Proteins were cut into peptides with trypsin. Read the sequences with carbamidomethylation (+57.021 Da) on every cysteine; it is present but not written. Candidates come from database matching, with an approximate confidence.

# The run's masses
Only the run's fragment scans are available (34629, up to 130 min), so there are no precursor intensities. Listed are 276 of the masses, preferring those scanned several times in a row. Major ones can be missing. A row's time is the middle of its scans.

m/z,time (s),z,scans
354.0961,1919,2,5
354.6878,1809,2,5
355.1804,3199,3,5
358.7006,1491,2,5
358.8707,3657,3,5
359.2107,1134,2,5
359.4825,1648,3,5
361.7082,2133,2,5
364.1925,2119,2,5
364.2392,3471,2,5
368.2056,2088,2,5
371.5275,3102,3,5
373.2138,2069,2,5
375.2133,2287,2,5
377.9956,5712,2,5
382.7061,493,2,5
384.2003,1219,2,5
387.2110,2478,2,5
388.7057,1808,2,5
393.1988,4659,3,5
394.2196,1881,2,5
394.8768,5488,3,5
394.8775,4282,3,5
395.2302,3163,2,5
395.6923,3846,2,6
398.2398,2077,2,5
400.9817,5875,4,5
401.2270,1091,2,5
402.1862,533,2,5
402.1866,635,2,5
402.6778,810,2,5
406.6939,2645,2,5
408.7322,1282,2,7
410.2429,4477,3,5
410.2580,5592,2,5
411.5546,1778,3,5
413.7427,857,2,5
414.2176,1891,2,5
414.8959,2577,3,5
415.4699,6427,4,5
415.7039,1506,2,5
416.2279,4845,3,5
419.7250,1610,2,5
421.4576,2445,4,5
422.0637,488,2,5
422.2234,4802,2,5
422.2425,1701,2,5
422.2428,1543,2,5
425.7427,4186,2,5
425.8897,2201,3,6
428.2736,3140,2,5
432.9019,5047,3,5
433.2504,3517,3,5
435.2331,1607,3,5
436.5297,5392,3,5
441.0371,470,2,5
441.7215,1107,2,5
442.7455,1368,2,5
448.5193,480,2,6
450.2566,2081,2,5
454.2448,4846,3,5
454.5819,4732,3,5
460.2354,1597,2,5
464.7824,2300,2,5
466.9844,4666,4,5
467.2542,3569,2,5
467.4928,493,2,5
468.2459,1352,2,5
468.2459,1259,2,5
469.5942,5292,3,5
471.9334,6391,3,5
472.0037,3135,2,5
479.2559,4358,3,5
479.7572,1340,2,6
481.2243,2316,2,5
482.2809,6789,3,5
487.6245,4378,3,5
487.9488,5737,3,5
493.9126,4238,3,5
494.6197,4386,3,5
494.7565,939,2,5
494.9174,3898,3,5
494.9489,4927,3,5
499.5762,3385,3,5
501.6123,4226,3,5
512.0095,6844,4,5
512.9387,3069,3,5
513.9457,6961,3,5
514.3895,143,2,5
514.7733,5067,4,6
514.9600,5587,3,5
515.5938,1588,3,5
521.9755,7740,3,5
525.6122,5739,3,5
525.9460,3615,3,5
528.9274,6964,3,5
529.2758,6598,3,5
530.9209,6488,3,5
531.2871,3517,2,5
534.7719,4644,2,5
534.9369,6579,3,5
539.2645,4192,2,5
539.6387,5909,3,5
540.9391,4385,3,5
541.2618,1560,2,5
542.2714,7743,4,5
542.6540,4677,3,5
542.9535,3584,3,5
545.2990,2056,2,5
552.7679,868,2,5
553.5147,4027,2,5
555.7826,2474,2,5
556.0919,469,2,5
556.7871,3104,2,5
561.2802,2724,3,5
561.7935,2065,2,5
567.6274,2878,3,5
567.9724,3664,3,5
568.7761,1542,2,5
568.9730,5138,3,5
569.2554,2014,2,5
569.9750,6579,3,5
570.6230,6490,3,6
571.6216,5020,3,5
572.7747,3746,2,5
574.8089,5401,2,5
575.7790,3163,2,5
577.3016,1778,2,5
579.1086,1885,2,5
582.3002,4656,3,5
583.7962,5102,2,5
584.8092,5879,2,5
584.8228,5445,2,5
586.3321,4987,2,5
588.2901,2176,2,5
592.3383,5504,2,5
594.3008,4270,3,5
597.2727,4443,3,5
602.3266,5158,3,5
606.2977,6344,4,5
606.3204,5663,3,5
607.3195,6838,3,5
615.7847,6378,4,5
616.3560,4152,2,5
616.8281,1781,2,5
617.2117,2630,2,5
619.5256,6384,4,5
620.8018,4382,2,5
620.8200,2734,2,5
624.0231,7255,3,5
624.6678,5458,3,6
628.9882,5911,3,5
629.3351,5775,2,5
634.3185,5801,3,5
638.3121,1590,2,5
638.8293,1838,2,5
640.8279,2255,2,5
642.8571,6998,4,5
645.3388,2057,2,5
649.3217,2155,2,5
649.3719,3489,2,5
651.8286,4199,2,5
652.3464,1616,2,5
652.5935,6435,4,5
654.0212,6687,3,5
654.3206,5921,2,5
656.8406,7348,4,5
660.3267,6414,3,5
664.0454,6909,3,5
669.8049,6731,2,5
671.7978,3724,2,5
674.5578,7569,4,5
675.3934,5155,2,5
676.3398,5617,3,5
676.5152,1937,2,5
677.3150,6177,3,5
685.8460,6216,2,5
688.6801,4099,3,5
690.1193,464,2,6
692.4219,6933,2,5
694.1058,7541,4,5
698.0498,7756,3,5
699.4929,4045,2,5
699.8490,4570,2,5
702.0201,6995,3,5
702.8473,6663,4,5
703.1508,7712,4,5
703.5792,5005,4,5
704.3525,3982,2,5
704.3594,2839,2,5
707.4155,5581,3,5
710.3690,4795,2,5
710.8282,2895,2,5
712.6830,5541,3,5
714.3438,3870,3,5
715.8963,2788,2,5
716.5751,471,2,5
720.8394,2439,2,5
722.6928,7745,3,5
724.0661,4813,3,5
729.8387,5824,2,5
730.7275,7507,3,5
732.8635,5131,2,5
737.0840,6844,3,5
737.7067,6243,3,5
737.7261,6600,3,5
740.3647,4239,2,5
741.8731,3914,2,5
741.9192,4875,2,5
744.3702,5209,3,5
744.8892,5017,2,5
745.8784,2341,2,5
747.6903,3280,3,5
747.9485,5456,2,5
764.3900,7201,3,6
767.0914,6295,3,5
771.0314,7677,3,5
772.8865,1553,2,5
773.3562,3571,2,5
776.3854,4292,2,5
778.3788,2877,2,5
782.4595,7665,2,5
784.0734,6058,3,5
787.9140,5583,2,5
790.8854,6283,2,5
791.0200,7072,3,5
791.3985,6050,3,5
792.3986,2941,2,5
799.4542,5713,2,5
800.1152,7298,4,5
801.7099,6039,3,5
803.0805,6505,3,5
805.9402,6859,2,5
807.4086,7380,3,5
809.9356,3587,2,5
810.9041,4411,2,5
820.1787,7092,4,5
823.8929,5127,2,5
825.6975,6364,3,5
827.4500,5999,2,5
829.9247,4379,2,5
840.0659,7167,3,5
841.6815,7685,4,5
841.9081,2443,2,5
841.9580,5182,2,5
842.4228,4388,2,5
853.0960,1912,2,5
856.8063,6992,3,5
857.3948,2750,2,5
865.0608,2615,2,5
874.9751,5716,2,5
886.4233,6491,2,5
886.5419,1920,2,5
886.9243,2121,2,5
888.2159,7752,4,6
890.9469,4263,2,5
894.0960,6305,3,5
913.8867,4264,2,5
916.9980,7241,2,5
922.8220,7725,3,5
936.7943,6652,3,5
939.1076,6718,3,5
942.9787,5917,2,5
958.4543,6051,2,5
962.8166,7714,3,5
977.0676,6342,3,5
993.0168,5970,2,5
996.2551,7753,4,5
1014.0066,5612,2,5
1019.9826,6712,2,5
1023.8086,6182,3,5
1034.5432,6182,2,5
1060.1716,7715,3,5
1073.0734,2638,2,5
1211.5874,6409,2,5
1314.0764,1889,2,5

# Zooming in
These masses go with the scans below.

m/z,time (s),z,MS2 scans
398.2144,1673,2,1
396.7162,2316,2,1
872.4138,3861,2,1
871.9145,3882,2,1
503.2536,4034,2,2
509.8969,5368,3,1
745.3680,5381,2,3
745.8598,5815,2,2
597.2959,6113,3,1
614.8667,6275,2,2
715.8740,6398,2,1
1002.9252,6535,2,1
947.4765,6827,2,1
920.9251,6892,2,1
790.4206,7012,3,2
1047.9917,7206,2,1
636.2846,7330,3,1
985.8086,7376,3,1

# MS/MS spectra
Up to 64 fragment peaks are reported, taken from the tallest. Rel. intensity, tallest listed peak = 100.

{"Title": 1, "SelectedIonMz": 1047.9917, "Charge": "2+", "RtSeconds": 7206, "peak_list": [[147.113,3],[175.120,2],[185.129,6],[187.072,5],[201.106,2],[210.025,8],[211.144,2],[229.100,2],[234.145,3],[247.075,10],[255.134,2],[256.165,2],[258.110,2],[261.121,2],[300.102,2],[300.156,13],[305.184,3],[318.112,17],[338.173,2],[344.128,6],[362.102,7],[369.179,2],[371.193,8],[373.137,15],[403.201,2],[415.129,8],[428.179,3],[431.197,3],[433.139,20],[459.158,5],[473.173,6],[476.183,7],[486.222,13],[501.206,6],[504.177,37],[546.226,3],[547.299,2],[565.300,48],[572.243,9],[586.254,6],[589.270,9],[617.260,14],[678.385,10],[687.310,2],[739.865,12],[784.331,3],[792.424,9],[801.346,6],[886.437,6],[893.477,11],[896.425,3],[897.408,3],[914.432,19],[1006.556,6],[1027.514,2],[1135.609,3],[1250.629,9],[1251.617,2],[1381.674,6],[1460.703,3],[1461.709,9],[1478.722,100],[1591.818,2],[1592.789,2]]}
Fragment ions:
y1 +K 147.11
y2 +S 234.15
y3 +A 305.18
y5 +PY 565.30
y6 +L 678.39
y7 +N 792.42
y8 +T 893.48
y9 +L 1006.56
y10 +E 1135.61
y11 +D 1250.63
y12 +M 1381.67
y13 +P 1478.72
y13(2+) 739.87
y14 +L 1591.82
b2 +AD 187.07
b3 +M 318.11
b4 +D 433.14
b5 +A 504.18
b6 +L 617.26
y13-H2O 1460.70
y13-NH3 1461.71
b3-H2O 300.10
b4-H2O 415.13
a5 476.18
a6 589.27
int AL 185.13
int PM-CO 201.11
int LP 211.14
int PM 229.10
int DM 247.08
int DAL 300.16
int PMD 344.13
int DMD 362.10
int MDAL 431.20
int PMDE 473.17
int PMDEL 586.25
Sequence: ADMDALPMDELTNLPYASK
Confidence in the match: near certain, 99%

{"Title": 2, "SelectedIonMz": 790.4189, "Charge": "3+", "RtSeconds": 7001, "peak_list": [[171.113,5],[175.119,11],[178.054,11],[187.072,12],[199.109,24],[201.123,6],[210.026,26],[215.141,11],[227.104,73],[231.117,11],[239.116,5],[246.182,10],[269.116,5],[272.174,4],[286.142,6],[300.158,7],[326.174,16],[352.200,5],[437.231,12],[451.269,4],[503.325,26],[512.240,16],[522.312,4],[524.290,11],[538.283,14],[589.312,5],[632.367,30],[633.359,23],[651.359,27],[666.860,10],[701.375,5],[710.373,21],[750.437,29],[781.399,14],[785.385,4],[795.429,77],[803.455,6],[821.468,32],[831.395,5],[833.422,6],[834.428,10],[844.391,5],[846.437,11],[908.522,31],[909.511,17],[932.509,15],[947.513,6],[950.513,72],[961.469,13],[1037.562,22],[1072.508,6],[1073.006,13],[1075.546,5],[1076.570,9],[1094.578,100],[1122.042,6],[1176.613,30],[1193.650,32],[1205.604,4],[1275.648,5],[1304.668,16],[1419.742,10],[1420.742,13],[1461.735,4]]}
Fragment ions:
y2 +VK 246.18
y5 +GTV 503.33
y6 +E 632.37
y7 +Y 795.43
y8 +I 908.52
y9 +E 1037.56
y10 +G 1094.58
y11 +V 1193.65
y13 +PE 1419.74
y13(2+) 710.37
b3 +WIH 437.23
b4 +T 538.28
b5 +I 651.36
b6 +V 750.44
b7 +A 821.47
b8 +E 950.51
b9(2+) +P 524.29
b10 +E 1176.61
b11 +V 1275.65
b12(2+) +G 666.86
b13 +E 1461.74
y4-NH3(2+) 215.14
y10-H2O 1076.57
y12-H2O 1304.67
y13-H2O(2+) 701.38
b5-H2O 633.36
b7-H2O 803.46
b8-H2O 932.51
a2 272.17
int VA 171.11
int GE 187.07
int EP-CO 199.11
int TV 201.12
int EP 227.10
int HT 239.12
int EVG 286.14
int VAE 300.16
int PEV 326.17
int IHT 352.20
int HTIV 451.27
int PEVGE 512.24
y13+i 1420.74
Sequence: WIHTIVAEPEVGEIYEGTVVK
Confidence in the match: near certain, 99%

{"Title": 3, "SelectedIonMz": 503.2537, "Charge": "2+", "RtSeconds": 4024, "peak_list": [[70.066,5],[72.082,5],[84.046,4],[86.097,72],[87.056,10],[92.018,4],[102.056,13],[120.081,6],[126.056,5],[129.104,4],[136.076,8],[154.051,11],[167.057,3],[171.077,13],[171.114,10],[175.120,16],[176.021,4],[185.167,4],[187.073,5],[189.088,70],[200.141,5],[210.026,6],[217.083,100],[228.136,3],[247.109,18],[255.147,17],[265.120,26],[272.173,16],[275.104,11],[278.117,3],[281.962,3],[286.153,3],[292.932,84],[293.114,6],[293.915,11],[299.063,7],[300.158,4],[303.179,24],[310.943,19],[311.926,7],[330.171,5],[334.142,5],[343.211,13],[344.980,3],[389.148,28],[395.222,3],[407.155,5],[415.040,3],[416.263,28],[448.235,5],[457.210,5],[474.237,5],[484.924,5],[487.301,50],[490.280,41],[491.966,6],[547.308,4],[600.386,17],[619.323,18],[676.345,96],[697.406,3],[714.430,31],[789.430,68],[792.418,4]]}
Fragment ions:
y1 +R 175.12
y2 +P 272.17
y3 +A 343.21
y4 +F 490.28
y5 +E 619.32
y6 +G 676.35
y7 +L 789.43
y7(2+) 395.22
b2 +SE 217.08
b3 +L 330.17
y2-NH3 255.15
a2 189.09
int LG 171.11
int GE 187.07
int ELG 300.16
int GEF 334.14
imm P 70.07
imm E-H2O 84.05
imm L/I 86.10
imm E 102.06
imm F 120.08
Sequence: SELGEFAPR
Confidence in the match: near certain, 99%
Likely co-fragmented peptide: EYNLALGAR (2+, m/z 503.77): b2 293.11, y3 303.18, y4 416.26, y5 487.30, y6 600.39, y7 714.43

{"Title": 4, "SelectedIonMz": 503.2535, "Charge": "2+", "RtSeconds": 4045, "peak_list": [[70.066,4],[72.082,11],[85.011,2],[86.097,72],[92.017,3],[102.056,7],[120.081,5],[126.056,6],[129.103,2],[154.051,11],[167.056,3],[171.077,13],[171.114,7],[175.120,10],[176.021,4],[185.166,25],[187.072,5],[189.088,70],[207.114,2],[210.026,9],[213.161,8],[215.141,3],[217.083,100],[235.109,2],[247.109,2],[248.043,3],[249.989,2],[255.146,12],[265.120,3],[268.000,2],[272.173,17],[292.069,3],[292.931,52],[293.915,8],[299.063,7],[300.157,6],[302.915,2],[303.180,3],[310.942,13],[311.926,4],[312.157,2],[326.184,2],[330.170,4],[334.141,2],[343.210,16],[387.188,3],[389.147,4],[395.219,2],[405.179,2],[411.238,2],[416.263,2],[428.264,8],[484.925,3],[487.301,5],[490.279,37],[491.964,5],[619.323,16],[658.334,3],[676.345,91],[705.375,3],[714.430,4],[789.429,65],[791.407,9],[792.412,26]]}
The same precursor as scan 3 and at about the same time. The peaks in common include that scan's y1, y2, y3, y4, y5, y6, y7 and y7(2+).
Fragment ions:
y1 +R 175.12
y2 +P 272.17
y3 +A 343.21
y4 +F 490.28
y5 +E 619.32
y6 +G 676.35
y7 +L 789.43
y7(2+) 395.22
b2 +SE 217.08
b3 +L 330.17
b4 +G 387.19
y2-NH3 255.15
y3-NH3 326.18
y6-H2O 658.33
b3-H2O 312.16
a2 189.09
int LG 171.11
int GE 187.07
int ELG 300.16
int GEF 334.14
int GEFA 405.18
imm P 70.07
imm L/I 86.10
imm E 102.06
imm F 120.08
Sequence: SELGEFAPR
Confidence in the match: near certain, 99%
Likely co-fragmented peptide: EYNLALGAR (2+, m/z 503.77): y3 303.18, y4 416.26, y5 487.30, y7 714.43

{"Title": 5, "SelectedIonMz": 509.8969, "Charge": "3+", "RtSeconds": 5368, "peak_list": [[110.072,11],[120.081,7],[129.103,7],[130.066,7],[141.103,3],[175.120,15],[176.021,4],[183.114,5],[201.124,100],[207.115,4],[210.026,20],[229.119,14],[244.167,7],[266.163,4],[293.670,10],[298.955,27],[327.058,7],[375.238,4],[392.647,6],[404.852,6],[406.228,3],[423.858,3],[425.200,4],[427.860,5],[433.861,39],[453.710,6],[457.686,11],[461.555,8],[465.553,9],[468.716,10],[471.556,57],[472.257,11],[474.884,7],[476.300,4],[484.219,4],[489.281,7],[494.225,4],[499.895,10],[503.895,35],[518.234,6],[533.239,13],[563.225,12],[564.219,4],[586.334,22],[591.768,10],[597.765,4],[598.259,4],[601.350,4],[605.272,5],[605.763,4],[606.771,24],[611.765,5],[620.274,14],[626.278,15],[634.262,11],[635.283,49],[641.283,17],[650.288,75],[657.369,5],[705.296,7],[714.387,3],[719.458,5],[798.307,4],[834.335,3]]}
Fragment ions:
y1 +R 175.12
y3 +SL 375.24
y4 +N 489.28
y5 +P 586.33
y5(2+) 293.67
y6 +A 657.37
y7 +G 714.39
y8(2+) +P 406.23
y10(2+) +E[+37.9469]S 533.24
y11(2+) +F 606.77
y11(3+) 404.85
y12(2+) +S 650.29
y12(3+) 433.86
y13(3+) +L 471.56
b2 +DL 229.12
y4-NH3 472.26
y11-H2O(2+) 597.77
y11-NH3(2+) 598.26
y12-H2O(2+) 641.28
a2 201.12
p-H2O(3+) 503.90
imm F 120.08
Sequence: DLSFESPGAPNSLR and a calcium ion in place of two protons (+37.947 Da), position not fixed by the fragments
Confidence in the match: very likely, 90%

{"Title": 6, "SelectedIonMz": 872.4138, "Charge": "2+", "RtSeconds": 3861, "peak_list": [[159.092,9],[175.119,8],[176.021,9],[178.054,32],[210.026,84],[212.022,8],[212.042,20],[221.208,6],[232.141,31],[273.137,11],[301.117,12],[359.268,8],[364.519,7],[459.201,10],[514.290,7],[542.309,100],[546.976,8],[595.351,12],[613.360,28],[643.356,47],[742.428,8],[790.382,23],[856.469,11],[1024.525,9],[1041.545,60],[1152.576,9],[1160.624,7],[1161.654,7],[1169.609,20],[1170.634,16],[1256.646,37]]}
Fragment ions:
y1 +R 175.12
y2 +G 232.14
y5 +PNV 542.31
y6 +T 643.36
y7 +V 742.43
y8 +N 856.47
y10 +GQ 1041.55
y11 +Q 1169.61
y12 +S 1256.65
b3 +GEN 301.12
y10-NH3 1024.53
y11-NH3 1152.58
int WSQG 459.20
imm W 159.09
Sequence: GENWSQGQNVTPNVGR with an M+1 precursor
Confidence in the match: near certain, 99%

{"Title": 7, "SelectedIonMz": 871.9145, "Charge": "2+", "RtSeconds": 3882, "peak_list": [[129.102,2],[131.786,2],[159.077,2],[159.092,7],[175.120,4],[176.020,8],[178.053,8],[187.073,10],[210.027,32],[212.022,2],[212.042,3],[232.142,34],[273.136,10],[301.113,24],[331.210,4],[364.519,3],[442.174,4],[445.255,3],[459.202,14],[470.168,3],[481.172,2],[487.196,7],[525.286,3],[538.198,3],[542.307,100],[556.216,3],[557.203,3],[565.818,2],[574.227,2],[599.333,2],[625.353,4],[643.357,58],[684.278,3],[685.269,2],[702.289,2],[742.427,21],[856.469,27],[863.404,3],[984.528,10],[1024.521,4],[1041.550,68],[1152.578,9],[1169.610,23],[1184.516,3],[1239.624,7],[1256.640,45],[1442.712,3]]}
Fragment ions:
y1 +R 175.12
y2 +G 232.14
y3 +V 331.21
y4 +N 445.26
y5 +P 542.31
y6 +T 643.36
y7 +V 742.43
y8 +N 856.47
y9 +Q 984.53
y10 +G 1041.55
y11 +Q 1169.61
y12 +S 1256.64
y13 +W 1442.71
b2 +GE 187.07
b3 +N 301.11
b4 +W 487.20
b5 +S 574.23
b6 +Q 702.29
y5-NH3 525.29
y10-NH3 1024.52
y11-NH3 1152.58
y12-NH3 1239.62
b4-NH3 470.17
b5-H2O 556.22
b5-NH3 557.20
b6-H2O 684.28
a2 159.08
a4 459.20
p-NH3(2+) 863.40
imm W 159.09
Sequence: GENWSQGQNVTPNVGR
Confidence in the match: near certain, 99%

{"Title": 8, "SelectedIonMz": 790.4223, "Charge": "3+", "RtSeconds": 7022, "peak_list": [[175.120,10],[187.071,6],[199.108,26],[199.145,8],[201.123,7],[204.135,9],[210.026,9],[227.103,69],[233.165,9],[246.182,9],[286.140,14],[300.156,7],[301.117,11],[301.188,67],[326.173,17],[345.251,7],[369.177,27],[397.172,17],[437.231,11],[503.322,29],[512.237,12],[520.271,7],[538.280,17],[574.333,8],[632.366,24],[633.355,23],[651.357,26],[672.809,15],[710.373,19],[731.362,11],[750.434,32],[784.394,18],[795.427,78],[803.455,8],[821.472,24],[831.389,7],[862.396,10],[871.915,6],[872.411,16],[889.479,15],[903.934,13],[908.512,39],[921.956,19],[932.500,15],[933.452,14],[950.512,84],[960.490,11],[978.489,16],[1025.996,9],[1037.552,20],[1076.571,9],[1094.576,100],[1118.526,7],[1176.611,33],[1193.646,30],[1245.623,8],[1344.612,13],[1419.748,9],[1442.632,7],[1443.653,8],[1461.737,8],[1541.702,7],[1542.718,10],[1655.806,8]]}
The same precursor as scan 2 and at about the same time. Shared peaks include scan 2's y6, y7, y8, y9, y10, y11, y13 and y13(2+).
Fragment ions:
y2 +VK 246.18
y3 +V 345.25
y5 +GT 503.32
y6 +E 632.37
y7 +Y 795.43
y8 +I 908.51
y9 +E 1037.55
y10 +G 1094.58
y11 +V 1193.65
y13 +PE 1419.75
y13(2+) 710.37
b3 +WIH 437.23
b4 +T 538.28
b5 +I 651.36
b6 +V 750.43
b7 +A 821.47
b8 +E 950.51
b10 +PE 1176.61
b13 +VGE 1461.74
y10-H2O 1076.57
b4-H2O 520.27
b5-H2O 633.36
b7-H2O 803.46
b8-H2O 932.50
int GE 187.07
int EP-CO 199.11
int VV 199.15
int TV 201.12
int EP 227.10
int EVG 286.14
int VAE 300.16
int PEV 326.17
int PEVGE 512.24
Sequence: WIHTIVAEPEVGEIYEGTVVK
Confidence in the match: very likely, 90%
Likely co-fragmented peptide: LFQNFMMDPENAAMNSAFHR (3+, m/z 791.02): y1 175.12, y6 731.36, y7 862.40, y10 1118.53, y12 1344.61

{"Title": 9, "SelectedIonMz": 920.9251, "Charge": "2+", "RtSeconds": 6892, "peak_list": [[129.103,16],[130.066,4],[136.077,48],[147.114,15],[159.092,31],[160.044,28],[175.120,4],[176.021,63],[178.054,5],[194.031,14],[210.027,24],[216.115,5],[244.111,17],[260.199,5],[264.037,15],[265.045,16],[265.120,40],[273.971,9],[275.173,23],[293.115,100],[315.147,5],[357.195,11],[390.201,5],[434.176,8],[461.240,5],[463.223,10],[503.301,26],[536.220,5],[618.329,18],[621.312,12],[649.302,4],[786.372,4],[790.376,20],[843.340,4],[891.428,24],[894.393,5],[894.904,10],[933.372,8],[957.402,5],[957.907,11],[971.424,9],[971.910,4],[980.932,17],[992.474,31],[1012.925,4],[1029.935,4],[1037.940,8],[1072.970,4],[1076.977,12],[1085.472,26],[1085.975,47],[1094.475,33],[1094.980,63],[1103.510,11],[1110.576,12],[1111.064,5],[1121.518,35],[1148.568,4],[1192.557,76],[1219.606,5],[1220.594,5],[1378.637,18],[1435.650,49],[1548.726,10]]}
Fragment ions:
y1 +K 147.11
y2 +I 260.20
y4 +GW 503.30
y5 +D 618.33
y7 +GD 790.38
y8 +T 891.43
y9 +T 992.47
y10 +E 1121.52
y11 +A 1192.56
y12 +W 1378.64
y13 +G 1435.65
b2 +YE 293.12
b4 +IG 463.22
b5 +W 649.30
y1-H2O 129.10
y10-H2O 1103.51
a2 265.12
int GW-CO 216.12
int GW 244.11
int GWA 315.15
int IGW 357.20
imm Y 136.08
imm W 159.09
Sequence: YEIGWAETTGDDGWIK
Confidence in the match: near certain, 99%

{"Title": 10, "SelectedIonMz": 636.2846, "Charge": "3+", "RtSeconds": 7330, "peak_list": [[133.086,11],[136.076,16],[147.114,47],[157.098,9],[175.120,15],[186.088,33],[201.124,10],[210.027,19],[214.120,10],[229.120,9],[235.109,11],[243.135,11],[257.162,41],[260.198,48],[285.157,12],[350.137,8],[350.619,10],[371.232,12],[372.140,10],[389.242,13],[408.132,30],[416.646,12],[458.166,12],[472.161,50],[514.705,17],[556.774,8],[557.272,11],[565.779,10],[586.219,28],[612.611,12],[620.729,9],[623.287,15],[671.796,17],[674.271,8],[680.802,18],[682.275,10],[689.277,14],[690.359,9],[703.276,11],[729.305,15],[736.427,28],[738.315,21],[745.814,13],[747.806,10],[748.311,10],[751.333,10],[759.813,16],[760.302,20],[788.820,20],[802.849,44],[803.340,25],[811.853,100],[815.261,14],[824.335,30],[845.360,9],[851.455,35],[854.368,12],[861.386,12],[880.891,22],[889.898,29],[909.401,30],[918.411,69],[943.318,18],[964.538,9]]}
Fragment ions: none
Sequence: not identified

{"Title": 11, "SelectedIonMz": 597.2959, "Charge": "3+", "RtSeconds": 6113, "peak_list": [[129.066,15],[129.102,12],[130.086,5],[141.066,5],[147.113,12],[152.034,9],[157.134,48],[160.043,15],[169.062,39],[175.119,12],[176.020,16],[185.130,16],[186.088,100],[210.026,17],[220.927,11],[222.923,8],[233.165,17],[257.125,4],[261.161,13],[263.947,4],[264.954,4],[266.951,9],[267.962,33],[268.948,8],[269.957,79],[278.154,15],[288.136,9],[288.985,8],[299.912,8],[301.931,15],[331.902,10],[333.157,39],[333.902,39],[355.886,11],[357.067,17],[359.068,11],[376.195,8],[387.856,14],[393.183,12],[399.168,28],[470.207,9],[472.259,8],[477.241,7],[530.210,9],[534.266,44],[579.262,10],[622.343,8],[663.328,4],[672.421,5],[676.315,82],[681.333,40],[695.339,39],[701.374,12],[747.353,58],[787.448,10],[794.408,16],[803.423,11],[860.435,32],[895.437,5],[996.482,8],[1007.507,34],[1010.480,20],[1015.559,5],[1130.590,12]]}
Fragment ions:
y1 +R 175.12
y3 +SN 376.20
y4 +T 477.24
y5 +G 534.27
y6 +F 681.33
y9 +TDV 996.48
b6 695.34
b7 +V 794.41
b9 +TD 1010.48
y6-H2O 663.33
p(2+) 895.44
Sequence: LHTEDVVTDVFGTSNR
Confidence in the match: near certain, 99%
Likely co-fragmented peptide: GQFLAPWDMK (2+, m/z 596.79): y1 147.11, b2 186.09, y2 278.15, b3 333.16, y3 393.18, y4 579.26, y5 676.32, y6 747.35, y7 860.44, y8 1007.51

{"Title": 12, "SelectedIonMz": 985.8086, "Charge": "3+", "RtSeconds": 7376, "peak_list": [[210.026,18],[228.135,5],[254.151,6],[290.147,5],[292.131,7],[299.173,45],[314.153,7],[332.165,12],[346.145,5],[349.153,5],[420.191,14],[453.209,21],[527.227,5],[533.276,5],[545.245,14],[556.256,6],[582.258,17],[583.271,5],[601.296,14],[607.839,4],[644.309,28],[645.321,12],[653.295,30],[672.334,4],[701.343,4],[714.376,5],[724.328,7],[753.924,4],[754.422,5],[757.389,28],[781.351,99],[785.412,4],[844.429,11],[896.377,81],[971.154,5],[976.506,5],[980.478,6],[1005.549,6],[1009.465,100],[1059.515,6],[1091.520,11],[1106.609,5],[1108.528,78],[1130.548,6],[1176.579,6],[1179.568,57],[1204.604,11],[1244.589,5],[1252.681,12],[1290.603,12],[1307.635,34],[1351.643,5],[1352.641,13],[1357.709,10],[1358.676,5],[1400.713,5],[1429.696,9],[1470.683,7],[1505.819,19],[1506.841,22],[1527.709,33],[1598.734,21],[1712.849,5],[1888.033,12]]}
Fragment ions:
y2 +DR 290.15
y3 +Y 453.21
y4 +E 582.26
y5 +A 653.30
y6 +A 724.33
y7 +G 781.35
y8 +D 896.38
y9 +I 1009.47
y10 +V 1108.53
y11 +A 1179.57
y12 +Q 1307.64
y13 +Y 1470.68
y14 +G 1527.71
y15 +A 1598.73
b3 +AQV 299.17
b5 +MD 545.25
b6 +V 644.31
b7 +L 757.39
b8 +S 844.43
b10 +SQ 1059.52
b11 +A 1130.55
b12 +N 1244.59
y10-NH3 1091.52
y12-NH3 1290.60
y12-H2O(2+) 645.32
b5-H2O 527.23
int QV 228.14
int YQ 292.13
int VMD 346.15
int GYQ 349.15
int AGYQ 420.19
Sequence: AQVMDVLSSQANLAGYQAVIDGAAEYDR
Confidence in the match: near certain, 99%

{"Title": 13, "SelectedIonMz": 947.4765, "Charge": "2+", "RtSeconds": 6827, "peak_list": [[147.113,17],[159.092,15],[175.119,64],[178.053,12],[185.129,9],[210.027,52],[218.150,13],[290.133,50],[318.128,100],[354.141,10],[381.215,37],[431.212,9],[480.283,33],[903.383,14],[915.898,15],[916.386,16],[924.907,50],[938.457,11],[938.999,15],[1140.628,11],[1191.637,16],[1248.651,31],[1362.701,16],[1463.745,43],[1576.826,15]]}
Fragment ions:
y1 +K 147.11
y2 +A 218.15
y3 +Y 381.22
y4 +V 480.28
y11 1191.64
y12 +G 1248.65
y13 +N 1362.70
y14 +T 1463.75
y15 +I 1576.83
b2 +MW 318.13
b3 +I 431.21
a2 290.13
imm W 159.09
Sequence: MWITNGPDADTLVVYAK
Confidence in the match: near certain, 99%

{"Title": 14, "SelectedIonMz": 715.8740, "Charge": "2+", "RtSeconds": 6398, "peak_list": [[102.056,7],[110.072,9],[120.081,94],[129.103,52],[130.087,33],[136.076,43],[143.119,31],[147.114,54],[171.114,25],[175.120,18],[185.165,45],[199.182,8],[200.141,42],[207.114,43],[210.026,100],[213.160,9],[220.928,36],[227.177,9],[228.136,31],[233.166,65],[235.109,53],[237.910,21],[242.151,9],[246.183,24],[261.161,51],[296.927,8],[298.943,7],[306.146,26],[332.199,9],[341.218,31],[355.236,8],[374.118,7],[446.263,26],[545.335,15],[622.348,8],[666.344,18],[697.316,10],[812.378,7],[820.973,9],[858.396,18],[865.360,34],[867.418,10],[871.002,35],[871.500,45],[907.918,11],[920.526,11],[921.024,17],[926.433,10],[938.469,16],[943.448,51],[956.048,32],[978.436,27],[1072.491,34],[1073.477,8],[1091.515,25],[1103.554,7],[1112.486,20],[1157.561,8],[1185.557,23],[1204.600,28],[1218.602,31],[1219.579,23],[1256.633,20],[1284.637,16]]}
Fragment ions: none
Sequence: no reliable match

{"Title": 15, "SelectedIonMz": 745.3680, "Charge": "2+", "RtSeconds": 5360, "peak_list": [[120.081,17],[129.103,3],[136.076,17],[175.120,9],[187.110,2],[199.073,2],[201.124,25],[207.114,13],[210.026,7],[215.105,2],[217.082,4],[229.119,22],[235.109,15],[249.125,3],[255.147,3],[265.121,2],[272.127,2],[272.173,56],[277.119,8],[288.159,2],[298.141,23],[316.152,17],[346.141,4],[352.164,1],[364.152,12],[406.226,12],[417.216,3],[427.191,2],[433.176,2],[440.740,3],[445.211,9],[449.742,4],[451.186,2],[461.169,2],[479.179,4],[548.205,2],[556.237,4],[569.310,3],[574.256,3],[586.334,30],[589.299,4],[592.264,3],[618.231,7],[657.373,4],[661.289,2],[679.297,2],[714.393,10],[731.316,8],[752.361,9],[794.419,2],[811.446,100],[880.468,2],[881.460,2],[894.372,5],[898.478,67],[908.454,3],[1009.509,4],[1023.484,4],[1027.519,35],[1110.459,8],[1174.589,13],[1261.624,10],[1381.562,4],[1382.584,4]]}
Against scan 5, the neutral mass is about 37.95 Da lighter. Shared peaks include scan 5's b2, y1, y5, y6, y7 and y8(2+).
Fragment ions:
y1 +R 175.12
y5 586.33
y6 +A 657.37
y7 +G 714.39
y8 +P 811.45
y8(2+) 406.23
y9 +S 898.48
y9(2+) 449.74
y10 +E 1027.52
y11 +F 1174.59
y12 +S 1261.62
b2 +DL 229.12
b3 +S 316.15
b5 +FE 592.26
b6 +S 679.30
y5-NH3 569.31
y8-NH3 794.42
y9-H2O 880.47
y9-NH3 881.46
y9-H2O(2+) 440.74
y10-H2O 1009.51
b3-H2O 298.14
b4-H2O 445.21
b5-H2O 574.26
b6-H2O 661.29
a2 201.12
a3 288.16
int ES-H2O 199.07
int SF-CO 207.11
int ES 217.08
int SF 235.11
int FE-CO 249.13
int FE 277.12
int SFE-H2O 346.14
int SFE 364.15
int SFES 451.19
imm F 120.08
Sequence: DLSFESPGAPNSLR
Confidence in the match: near certain, 99%
Likely co-fragmented peptide: ADRCDIYTDVDGVYTTDPR (3+, m/z 744.67): y2 272.17, y5 589.30, b5 618.23, b6 731.32, y6 752.36, y8 908.45, y9 1023.48, b9 1110.46

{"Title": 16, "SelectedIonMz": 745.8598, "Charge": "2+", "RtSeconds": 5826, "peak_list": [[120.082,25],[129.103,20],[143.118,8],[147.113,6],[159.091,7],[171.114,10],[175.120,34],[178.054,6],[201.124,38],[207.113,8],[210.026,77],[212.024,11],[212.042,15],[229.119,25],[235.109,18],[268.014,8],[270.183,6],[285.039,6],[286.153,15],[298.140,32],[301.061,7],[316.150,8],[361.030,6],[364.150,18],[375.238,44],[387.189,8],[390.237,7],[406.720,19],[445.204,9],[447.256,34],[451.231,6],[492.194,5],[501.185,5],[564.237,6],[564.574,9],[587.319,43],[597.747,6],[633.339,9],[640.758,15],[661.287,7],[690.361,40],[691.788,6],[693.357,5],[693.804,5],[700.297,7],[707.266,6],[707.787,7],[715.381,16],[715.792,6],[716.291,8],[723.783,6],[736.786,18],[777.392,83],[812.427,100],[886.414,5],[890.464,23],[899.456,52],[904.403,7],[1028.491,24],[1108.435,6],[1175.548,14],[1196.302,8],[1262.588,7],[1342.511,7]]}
Against scan 15, the neutral mass is about 0.98 Da heavier. Shared peaks include that scan's b2, b3 and y1. Moved by the same mass, divided by the ion's charge: scan 15's y5 to 587.32, y7 to 715.38, y8 to 812.43, y8(2+) to 406.72, y9 to 899.46.
Fragment ions:
y1 +R 175.12
y3 +SL 375.24
y5 +PN[+0.9840] 587.32
y7 +GA 715.38
y8 +P 812.43
y8(2+) 406.72
y9 +S 899.46
y10 +E 1028.49
y11 +F 1175.55
y12 +S 1262.59
b2 +DL 229.12
b3 +S 316.15
b9 904.40
b3-H2O 298.14
b4-H2O 445.20
b6-H2O 661.29
a2 201.12
int SF-CO 207.11
int SF 235.11
int SFE 364.15
imm F 120.08
Sequence: DLSFESPGAPN[+0.9840]SLR
Confidence in the match: near certain, 98%

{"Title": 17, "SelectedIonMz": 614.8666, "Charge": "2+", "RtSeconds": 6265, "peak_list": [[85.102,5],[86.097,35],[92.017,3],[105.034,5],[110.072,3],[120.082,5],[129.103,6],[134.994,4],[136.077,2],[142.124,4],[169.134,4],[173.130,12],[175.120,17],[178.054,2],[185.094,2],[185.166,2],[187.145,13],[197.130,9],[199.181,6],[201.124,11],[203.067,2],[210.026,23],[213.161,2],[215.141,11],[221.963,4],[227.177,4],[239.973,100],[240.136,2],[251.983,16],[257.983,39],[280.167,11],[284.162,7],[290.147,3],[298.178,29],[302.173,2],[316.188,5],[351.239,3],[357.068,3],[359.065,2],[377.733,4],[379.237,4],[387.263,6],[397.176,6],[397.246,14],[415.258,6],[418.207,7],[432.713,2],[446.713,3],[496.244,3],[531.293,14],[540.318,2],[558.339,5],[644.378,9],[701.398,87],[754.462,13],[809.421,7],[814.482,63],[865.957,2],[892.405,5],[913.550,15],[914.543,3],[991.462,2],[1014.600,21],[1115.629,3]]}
Fragment ions:
y1 +R 175.12
y2 +D 290.15
y3 +Q 418.21
y4 +L 531.29
y5 +I 644.38
y6 +G 701.40
y7 +L 814.48
y8 +V 913.55
y9 +T 1014.60
b2 +LT 215.14
b3 +T 316.19
b4 +V 415.26
b2-H2O 197.13
b3-H2O 298.18
b4-H2O 397.25
a2 187.15
a4 387.26
int TV-CO 173.13
int VL-CO 185.17
int IL-CO 199.18
int TV 201.12
int VL 213.16
int IL 227.18
int TTV-H2O 284.16
int TTV 302.17
imm L/I 86.10
Sequence: LTTVLGILQDR
Confidence in the match: near certain, 99%

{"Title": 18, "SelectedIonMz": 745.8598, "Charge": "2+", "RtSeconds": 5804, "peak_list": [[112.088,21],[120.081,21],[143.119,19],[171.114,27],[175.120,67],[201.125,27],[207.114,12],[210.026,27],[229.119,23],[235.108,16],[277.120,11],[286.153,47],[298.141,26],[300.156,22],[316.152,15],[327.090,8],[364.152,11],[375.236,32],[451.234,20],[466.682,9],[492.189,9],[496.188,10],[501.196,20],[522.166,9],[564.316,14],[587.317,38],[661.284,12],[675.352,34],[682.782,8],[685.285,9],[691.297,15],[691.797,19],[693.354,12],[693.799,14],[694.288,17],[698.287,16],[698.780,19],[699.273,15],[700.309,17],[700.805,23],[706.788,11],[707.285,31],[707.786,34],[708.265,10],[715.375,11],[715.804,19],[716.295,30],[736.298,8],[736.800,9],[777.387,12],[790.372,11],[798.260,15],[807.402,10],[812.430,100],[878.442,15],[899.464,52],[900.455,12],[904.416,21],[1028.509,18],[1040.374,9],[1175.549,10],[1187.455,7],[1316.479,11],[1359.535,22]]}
The same precursor as scan 16 and at about the same time. The peaks in common include that scan's b9, y1, y3, y5, y7, y8, y9 and y10.
Fragment ions:
y1 +R 175.12
y3 +SL 375.24
y5 +PN[+0.9840] 587.32
y7 +GA 715.38
y8 +P 812.43
y9 +S 899.46
y10 +E 1028.51
b2 +DL 229.12
b3 +S 316.15
b9 904.42
b3-H2O 298.14
b6-H2O 661.28
a2 201.13
int SFE 364.15
imm R-NH3 112.09
imm F 120.08
Sequence: DLSFESPGAPN[+0.9840]SLR
Confidence in the match: near certain, 98%

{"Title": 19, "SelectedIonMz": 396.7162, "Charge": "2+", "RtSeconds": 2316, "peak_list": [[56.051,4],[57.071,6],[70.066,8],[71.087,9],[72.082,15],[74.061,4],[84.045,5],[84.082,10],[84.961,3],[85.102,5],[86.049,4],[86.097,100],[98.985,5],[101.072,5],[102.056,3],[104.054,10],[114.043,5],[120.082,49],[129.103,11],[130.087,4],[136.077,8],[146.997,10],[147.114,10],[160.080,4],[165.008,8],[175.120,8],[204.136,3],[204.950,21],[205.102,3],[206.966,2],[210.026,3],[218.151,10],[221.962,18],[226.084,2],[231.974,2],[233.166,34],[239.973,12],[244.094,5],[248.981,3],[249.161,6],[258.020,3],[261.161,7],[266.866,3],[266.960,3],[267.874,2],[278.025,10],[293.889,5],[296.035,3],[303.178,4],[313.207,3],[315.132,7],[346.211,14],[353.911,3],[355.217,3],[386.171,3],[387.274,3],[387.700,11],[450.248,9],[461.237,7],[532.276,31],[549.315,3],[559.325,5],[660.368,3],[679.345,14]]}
Fragment ions:
y1 +K 147.11
y2 +A 218.15
y4 +GA 346.21
y5 +D 461.24
y6 +A 532.28
y7 +F 679.35
b2 +LF 261.16
y1-H2O 129.10
y1-NH3 130.09
a2 233.17
int ADG 244.09
int ADGA 315.13
imm K-NH3 84.08
imm L/I 86.10
imm F 120.08
Sequence: LFADGAAK
Confidence in the match: near certain, 99%

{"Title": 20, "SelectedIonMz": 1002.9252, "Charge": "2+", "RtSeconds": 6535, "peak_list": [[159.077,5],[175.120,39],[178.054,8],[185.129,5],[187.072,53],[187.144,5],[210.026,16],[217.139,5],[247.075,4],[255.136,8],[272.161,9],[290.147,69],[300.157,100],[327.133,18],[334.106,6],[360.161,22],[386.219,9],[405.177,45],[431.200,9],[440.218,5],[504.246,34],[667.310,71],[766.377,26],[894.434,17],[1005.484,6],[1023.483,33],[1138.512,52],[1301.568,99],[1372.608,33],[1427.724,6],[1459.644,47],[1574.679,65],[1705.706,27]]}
Fragment ions:
y1 +R 175.12
y2 +D 290.15
y3 +D 405.18
y4 +V 504.25
y5 +Y 667.31
y6 +V 766.38
y7 +Q 894.43
y8 +E 1023.48
y9 +D 1138.51
y10 +Y 1301.57
y11 +A 1372.61
y12 +S 1459.64
y13 +D 1574.68
y14 +M 1705.71
b2 +DA 187.07
b3 +L 300.16
b4 +M 431.20
y8-H2O 1005.48
a2 159.08
a3 272.16
int AL 185.13
int MD 247.08
int MDS 334.11
int LMD 360.16
Sequence: DALMDSAYDEQVYVDDR
Confidence in the match: near certain, 99%

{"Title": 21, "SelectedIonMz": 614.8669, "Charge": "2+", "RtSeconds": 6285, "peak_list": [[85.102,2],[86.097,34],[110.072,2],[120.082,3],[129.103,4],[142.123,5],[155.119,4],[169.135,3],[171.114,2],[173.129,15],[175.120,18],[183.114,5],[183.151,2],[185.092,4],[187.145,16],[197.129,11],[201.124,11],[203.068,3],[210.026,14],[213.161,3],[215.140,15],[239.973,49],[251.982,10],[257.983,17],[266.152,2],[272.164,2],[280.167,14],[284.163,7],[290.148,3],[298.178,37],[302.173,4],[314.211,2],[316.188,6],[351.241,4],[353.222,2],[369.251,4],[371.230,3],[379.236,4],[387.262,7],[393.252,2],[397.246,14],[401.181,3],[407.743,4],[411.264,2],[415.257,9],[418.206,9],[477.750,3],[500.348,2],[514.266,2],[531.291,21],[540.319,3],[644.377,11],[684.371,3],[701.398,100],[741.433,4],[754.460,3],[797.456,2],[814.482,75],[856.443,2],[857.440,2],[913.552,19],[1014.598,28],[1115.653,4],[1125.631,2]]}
The same precursor as scan 17 and at about the same time. Recurring here: scan 17's y2, y3, y4, y5, y6, y7, y8 and y9.
Fragment ions:
y1 +R 175.12
y2 +D 290.15
y3 +Q 418.21
y4 +L 531.29
y5 +I 644.38
y6 +G 701.40
y7 +L 814.48
y7(2+) 407.74
y8 +V 913.55
y9 +T 1014.60
y10 +T 1115.65
b2 +LT 215.14
b3 +T 316.19
b4 +V 415.26
y3-NH3 401.18
y4-NH3 514.27
y6-NH3 684.37
y7-NH3 797.46
b2-H2O 197.13
b3-H2O 298.18
b4-H2O 397.25
a2 187.15
a4 387.26
int LG 171.11
int TV-CO 173.13
int TV-H2O 183.11
int TV 201.12
int VL 213.16
int TTV-H2O 284.16
int TTV 302.17
int TVL 314.21
int TVLG 371.23
imm L/I 86.10
Sequence: LTTVLGILQDR
Confidence in the match: near certain, 99%

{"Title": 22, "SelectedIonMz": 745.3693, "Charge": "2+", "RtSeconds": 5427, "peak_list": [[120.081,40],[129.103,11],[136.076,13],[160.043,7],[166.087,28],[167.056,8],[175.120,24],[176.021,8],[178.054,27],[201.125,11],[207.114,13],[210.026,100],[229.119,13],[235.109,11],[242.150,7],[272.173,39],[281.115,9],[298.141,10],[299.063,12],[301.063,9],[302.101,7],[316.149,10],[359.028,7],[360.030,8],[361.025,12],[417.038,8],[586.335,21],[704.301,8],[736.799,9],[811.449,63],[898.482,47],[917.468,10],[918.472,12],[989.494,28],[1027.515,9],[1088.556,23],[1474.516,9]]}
The same precursor as scan 15. The peaks in common include scan 15's b2, b3, y1, y5, y8, y9 and y10.
Fragment ions:
y1 +R 175.12
y5 586.34
y8 +PGA 811.45
y9 +S 898.48
y10 +E 1027.52
b2 +DL 229.12
b3 +S 316.15
b3-H2O 298.14
a2 201.13
imm F 120.08
Sequence: DLSFESPGAPNSLR
Confidence in the match: near certain, 99%

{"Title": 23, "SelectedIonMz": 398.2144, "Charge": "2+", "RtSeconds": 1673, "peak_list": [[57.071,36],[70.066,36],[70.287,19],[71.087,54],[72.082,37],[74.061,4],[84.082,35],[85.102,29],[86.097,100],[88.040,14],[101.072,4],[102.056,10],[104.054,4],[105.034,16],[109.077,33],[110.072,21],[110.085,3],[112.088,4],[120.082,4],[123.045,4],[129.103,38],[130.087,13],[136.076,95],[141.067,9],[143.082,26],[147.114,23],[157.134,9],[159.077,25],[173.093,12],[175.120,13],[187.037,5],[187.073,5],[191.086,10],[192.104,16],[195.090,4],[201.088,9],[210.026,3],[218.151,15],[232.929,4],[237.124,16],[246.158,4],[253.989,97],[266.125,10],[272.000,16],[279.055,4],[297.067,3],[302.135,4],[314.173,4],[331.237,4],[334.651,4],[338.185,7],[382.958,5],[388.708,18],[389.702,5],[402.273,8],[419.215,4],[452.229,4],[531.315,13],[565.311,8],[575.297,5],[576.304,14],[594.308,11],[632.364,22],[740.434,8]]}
Fragment ions:
y1 +K 147.11
y2 +A 218.15
y3 +L 331.24
y4 +A 402.27
y5 +E 531.32
y6 +T 632.36
y1-H2O 129.10
y1-NH3 130.09
a2 237.12
p-NH3(2+) 389.70
int TEA 302.14
int EAL 314.17
imm T 74.06
imm K-NH3 84.08
imm L/I 86.10
imm E 102.06
imm Y 136.08
Sequence: YTEALAK
Confidence in the match: very likely, 95%

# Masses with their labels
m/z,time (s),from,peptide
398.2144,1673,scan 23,YTEALAK
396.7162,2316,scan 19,LFADGAAK
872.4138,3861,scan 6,GENWSQGQNVTPNVGR with an M+1 precursor
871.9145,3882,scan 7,GENWSQGQNVTPNVGR
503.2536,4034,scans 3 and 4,SELGEFAPR
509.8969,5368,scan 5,DLSFESPGAPNSLR + a calcium ion in place of two protons (+37.947 Da) (site open)
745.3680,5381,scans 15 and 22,DLSFESPGAPNSLR
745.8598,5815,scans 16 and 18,DLSFESPGAPN[+0.9840]SLR
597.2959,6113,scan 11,LHTEDVVTDVFGTSNR
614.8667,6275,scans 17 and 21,LTTVLGILQDR
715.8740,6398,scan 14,unassigned
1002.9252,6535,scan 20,DALMDSAYDEQVYVDDR
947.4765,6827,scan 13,MWITNGPDADTLVVYAK
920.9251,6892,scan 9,YEIGWAETTGDDGWIK
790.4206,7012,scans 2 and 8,WIHTIVAEPEVGEIYEGTVVK
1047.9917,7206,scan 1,ADMDALPMDELTNLPYASK
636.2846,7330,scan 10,unassigned
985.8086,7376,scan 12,AQVMDVLSSQANLAGYQAVIDGAAEYDR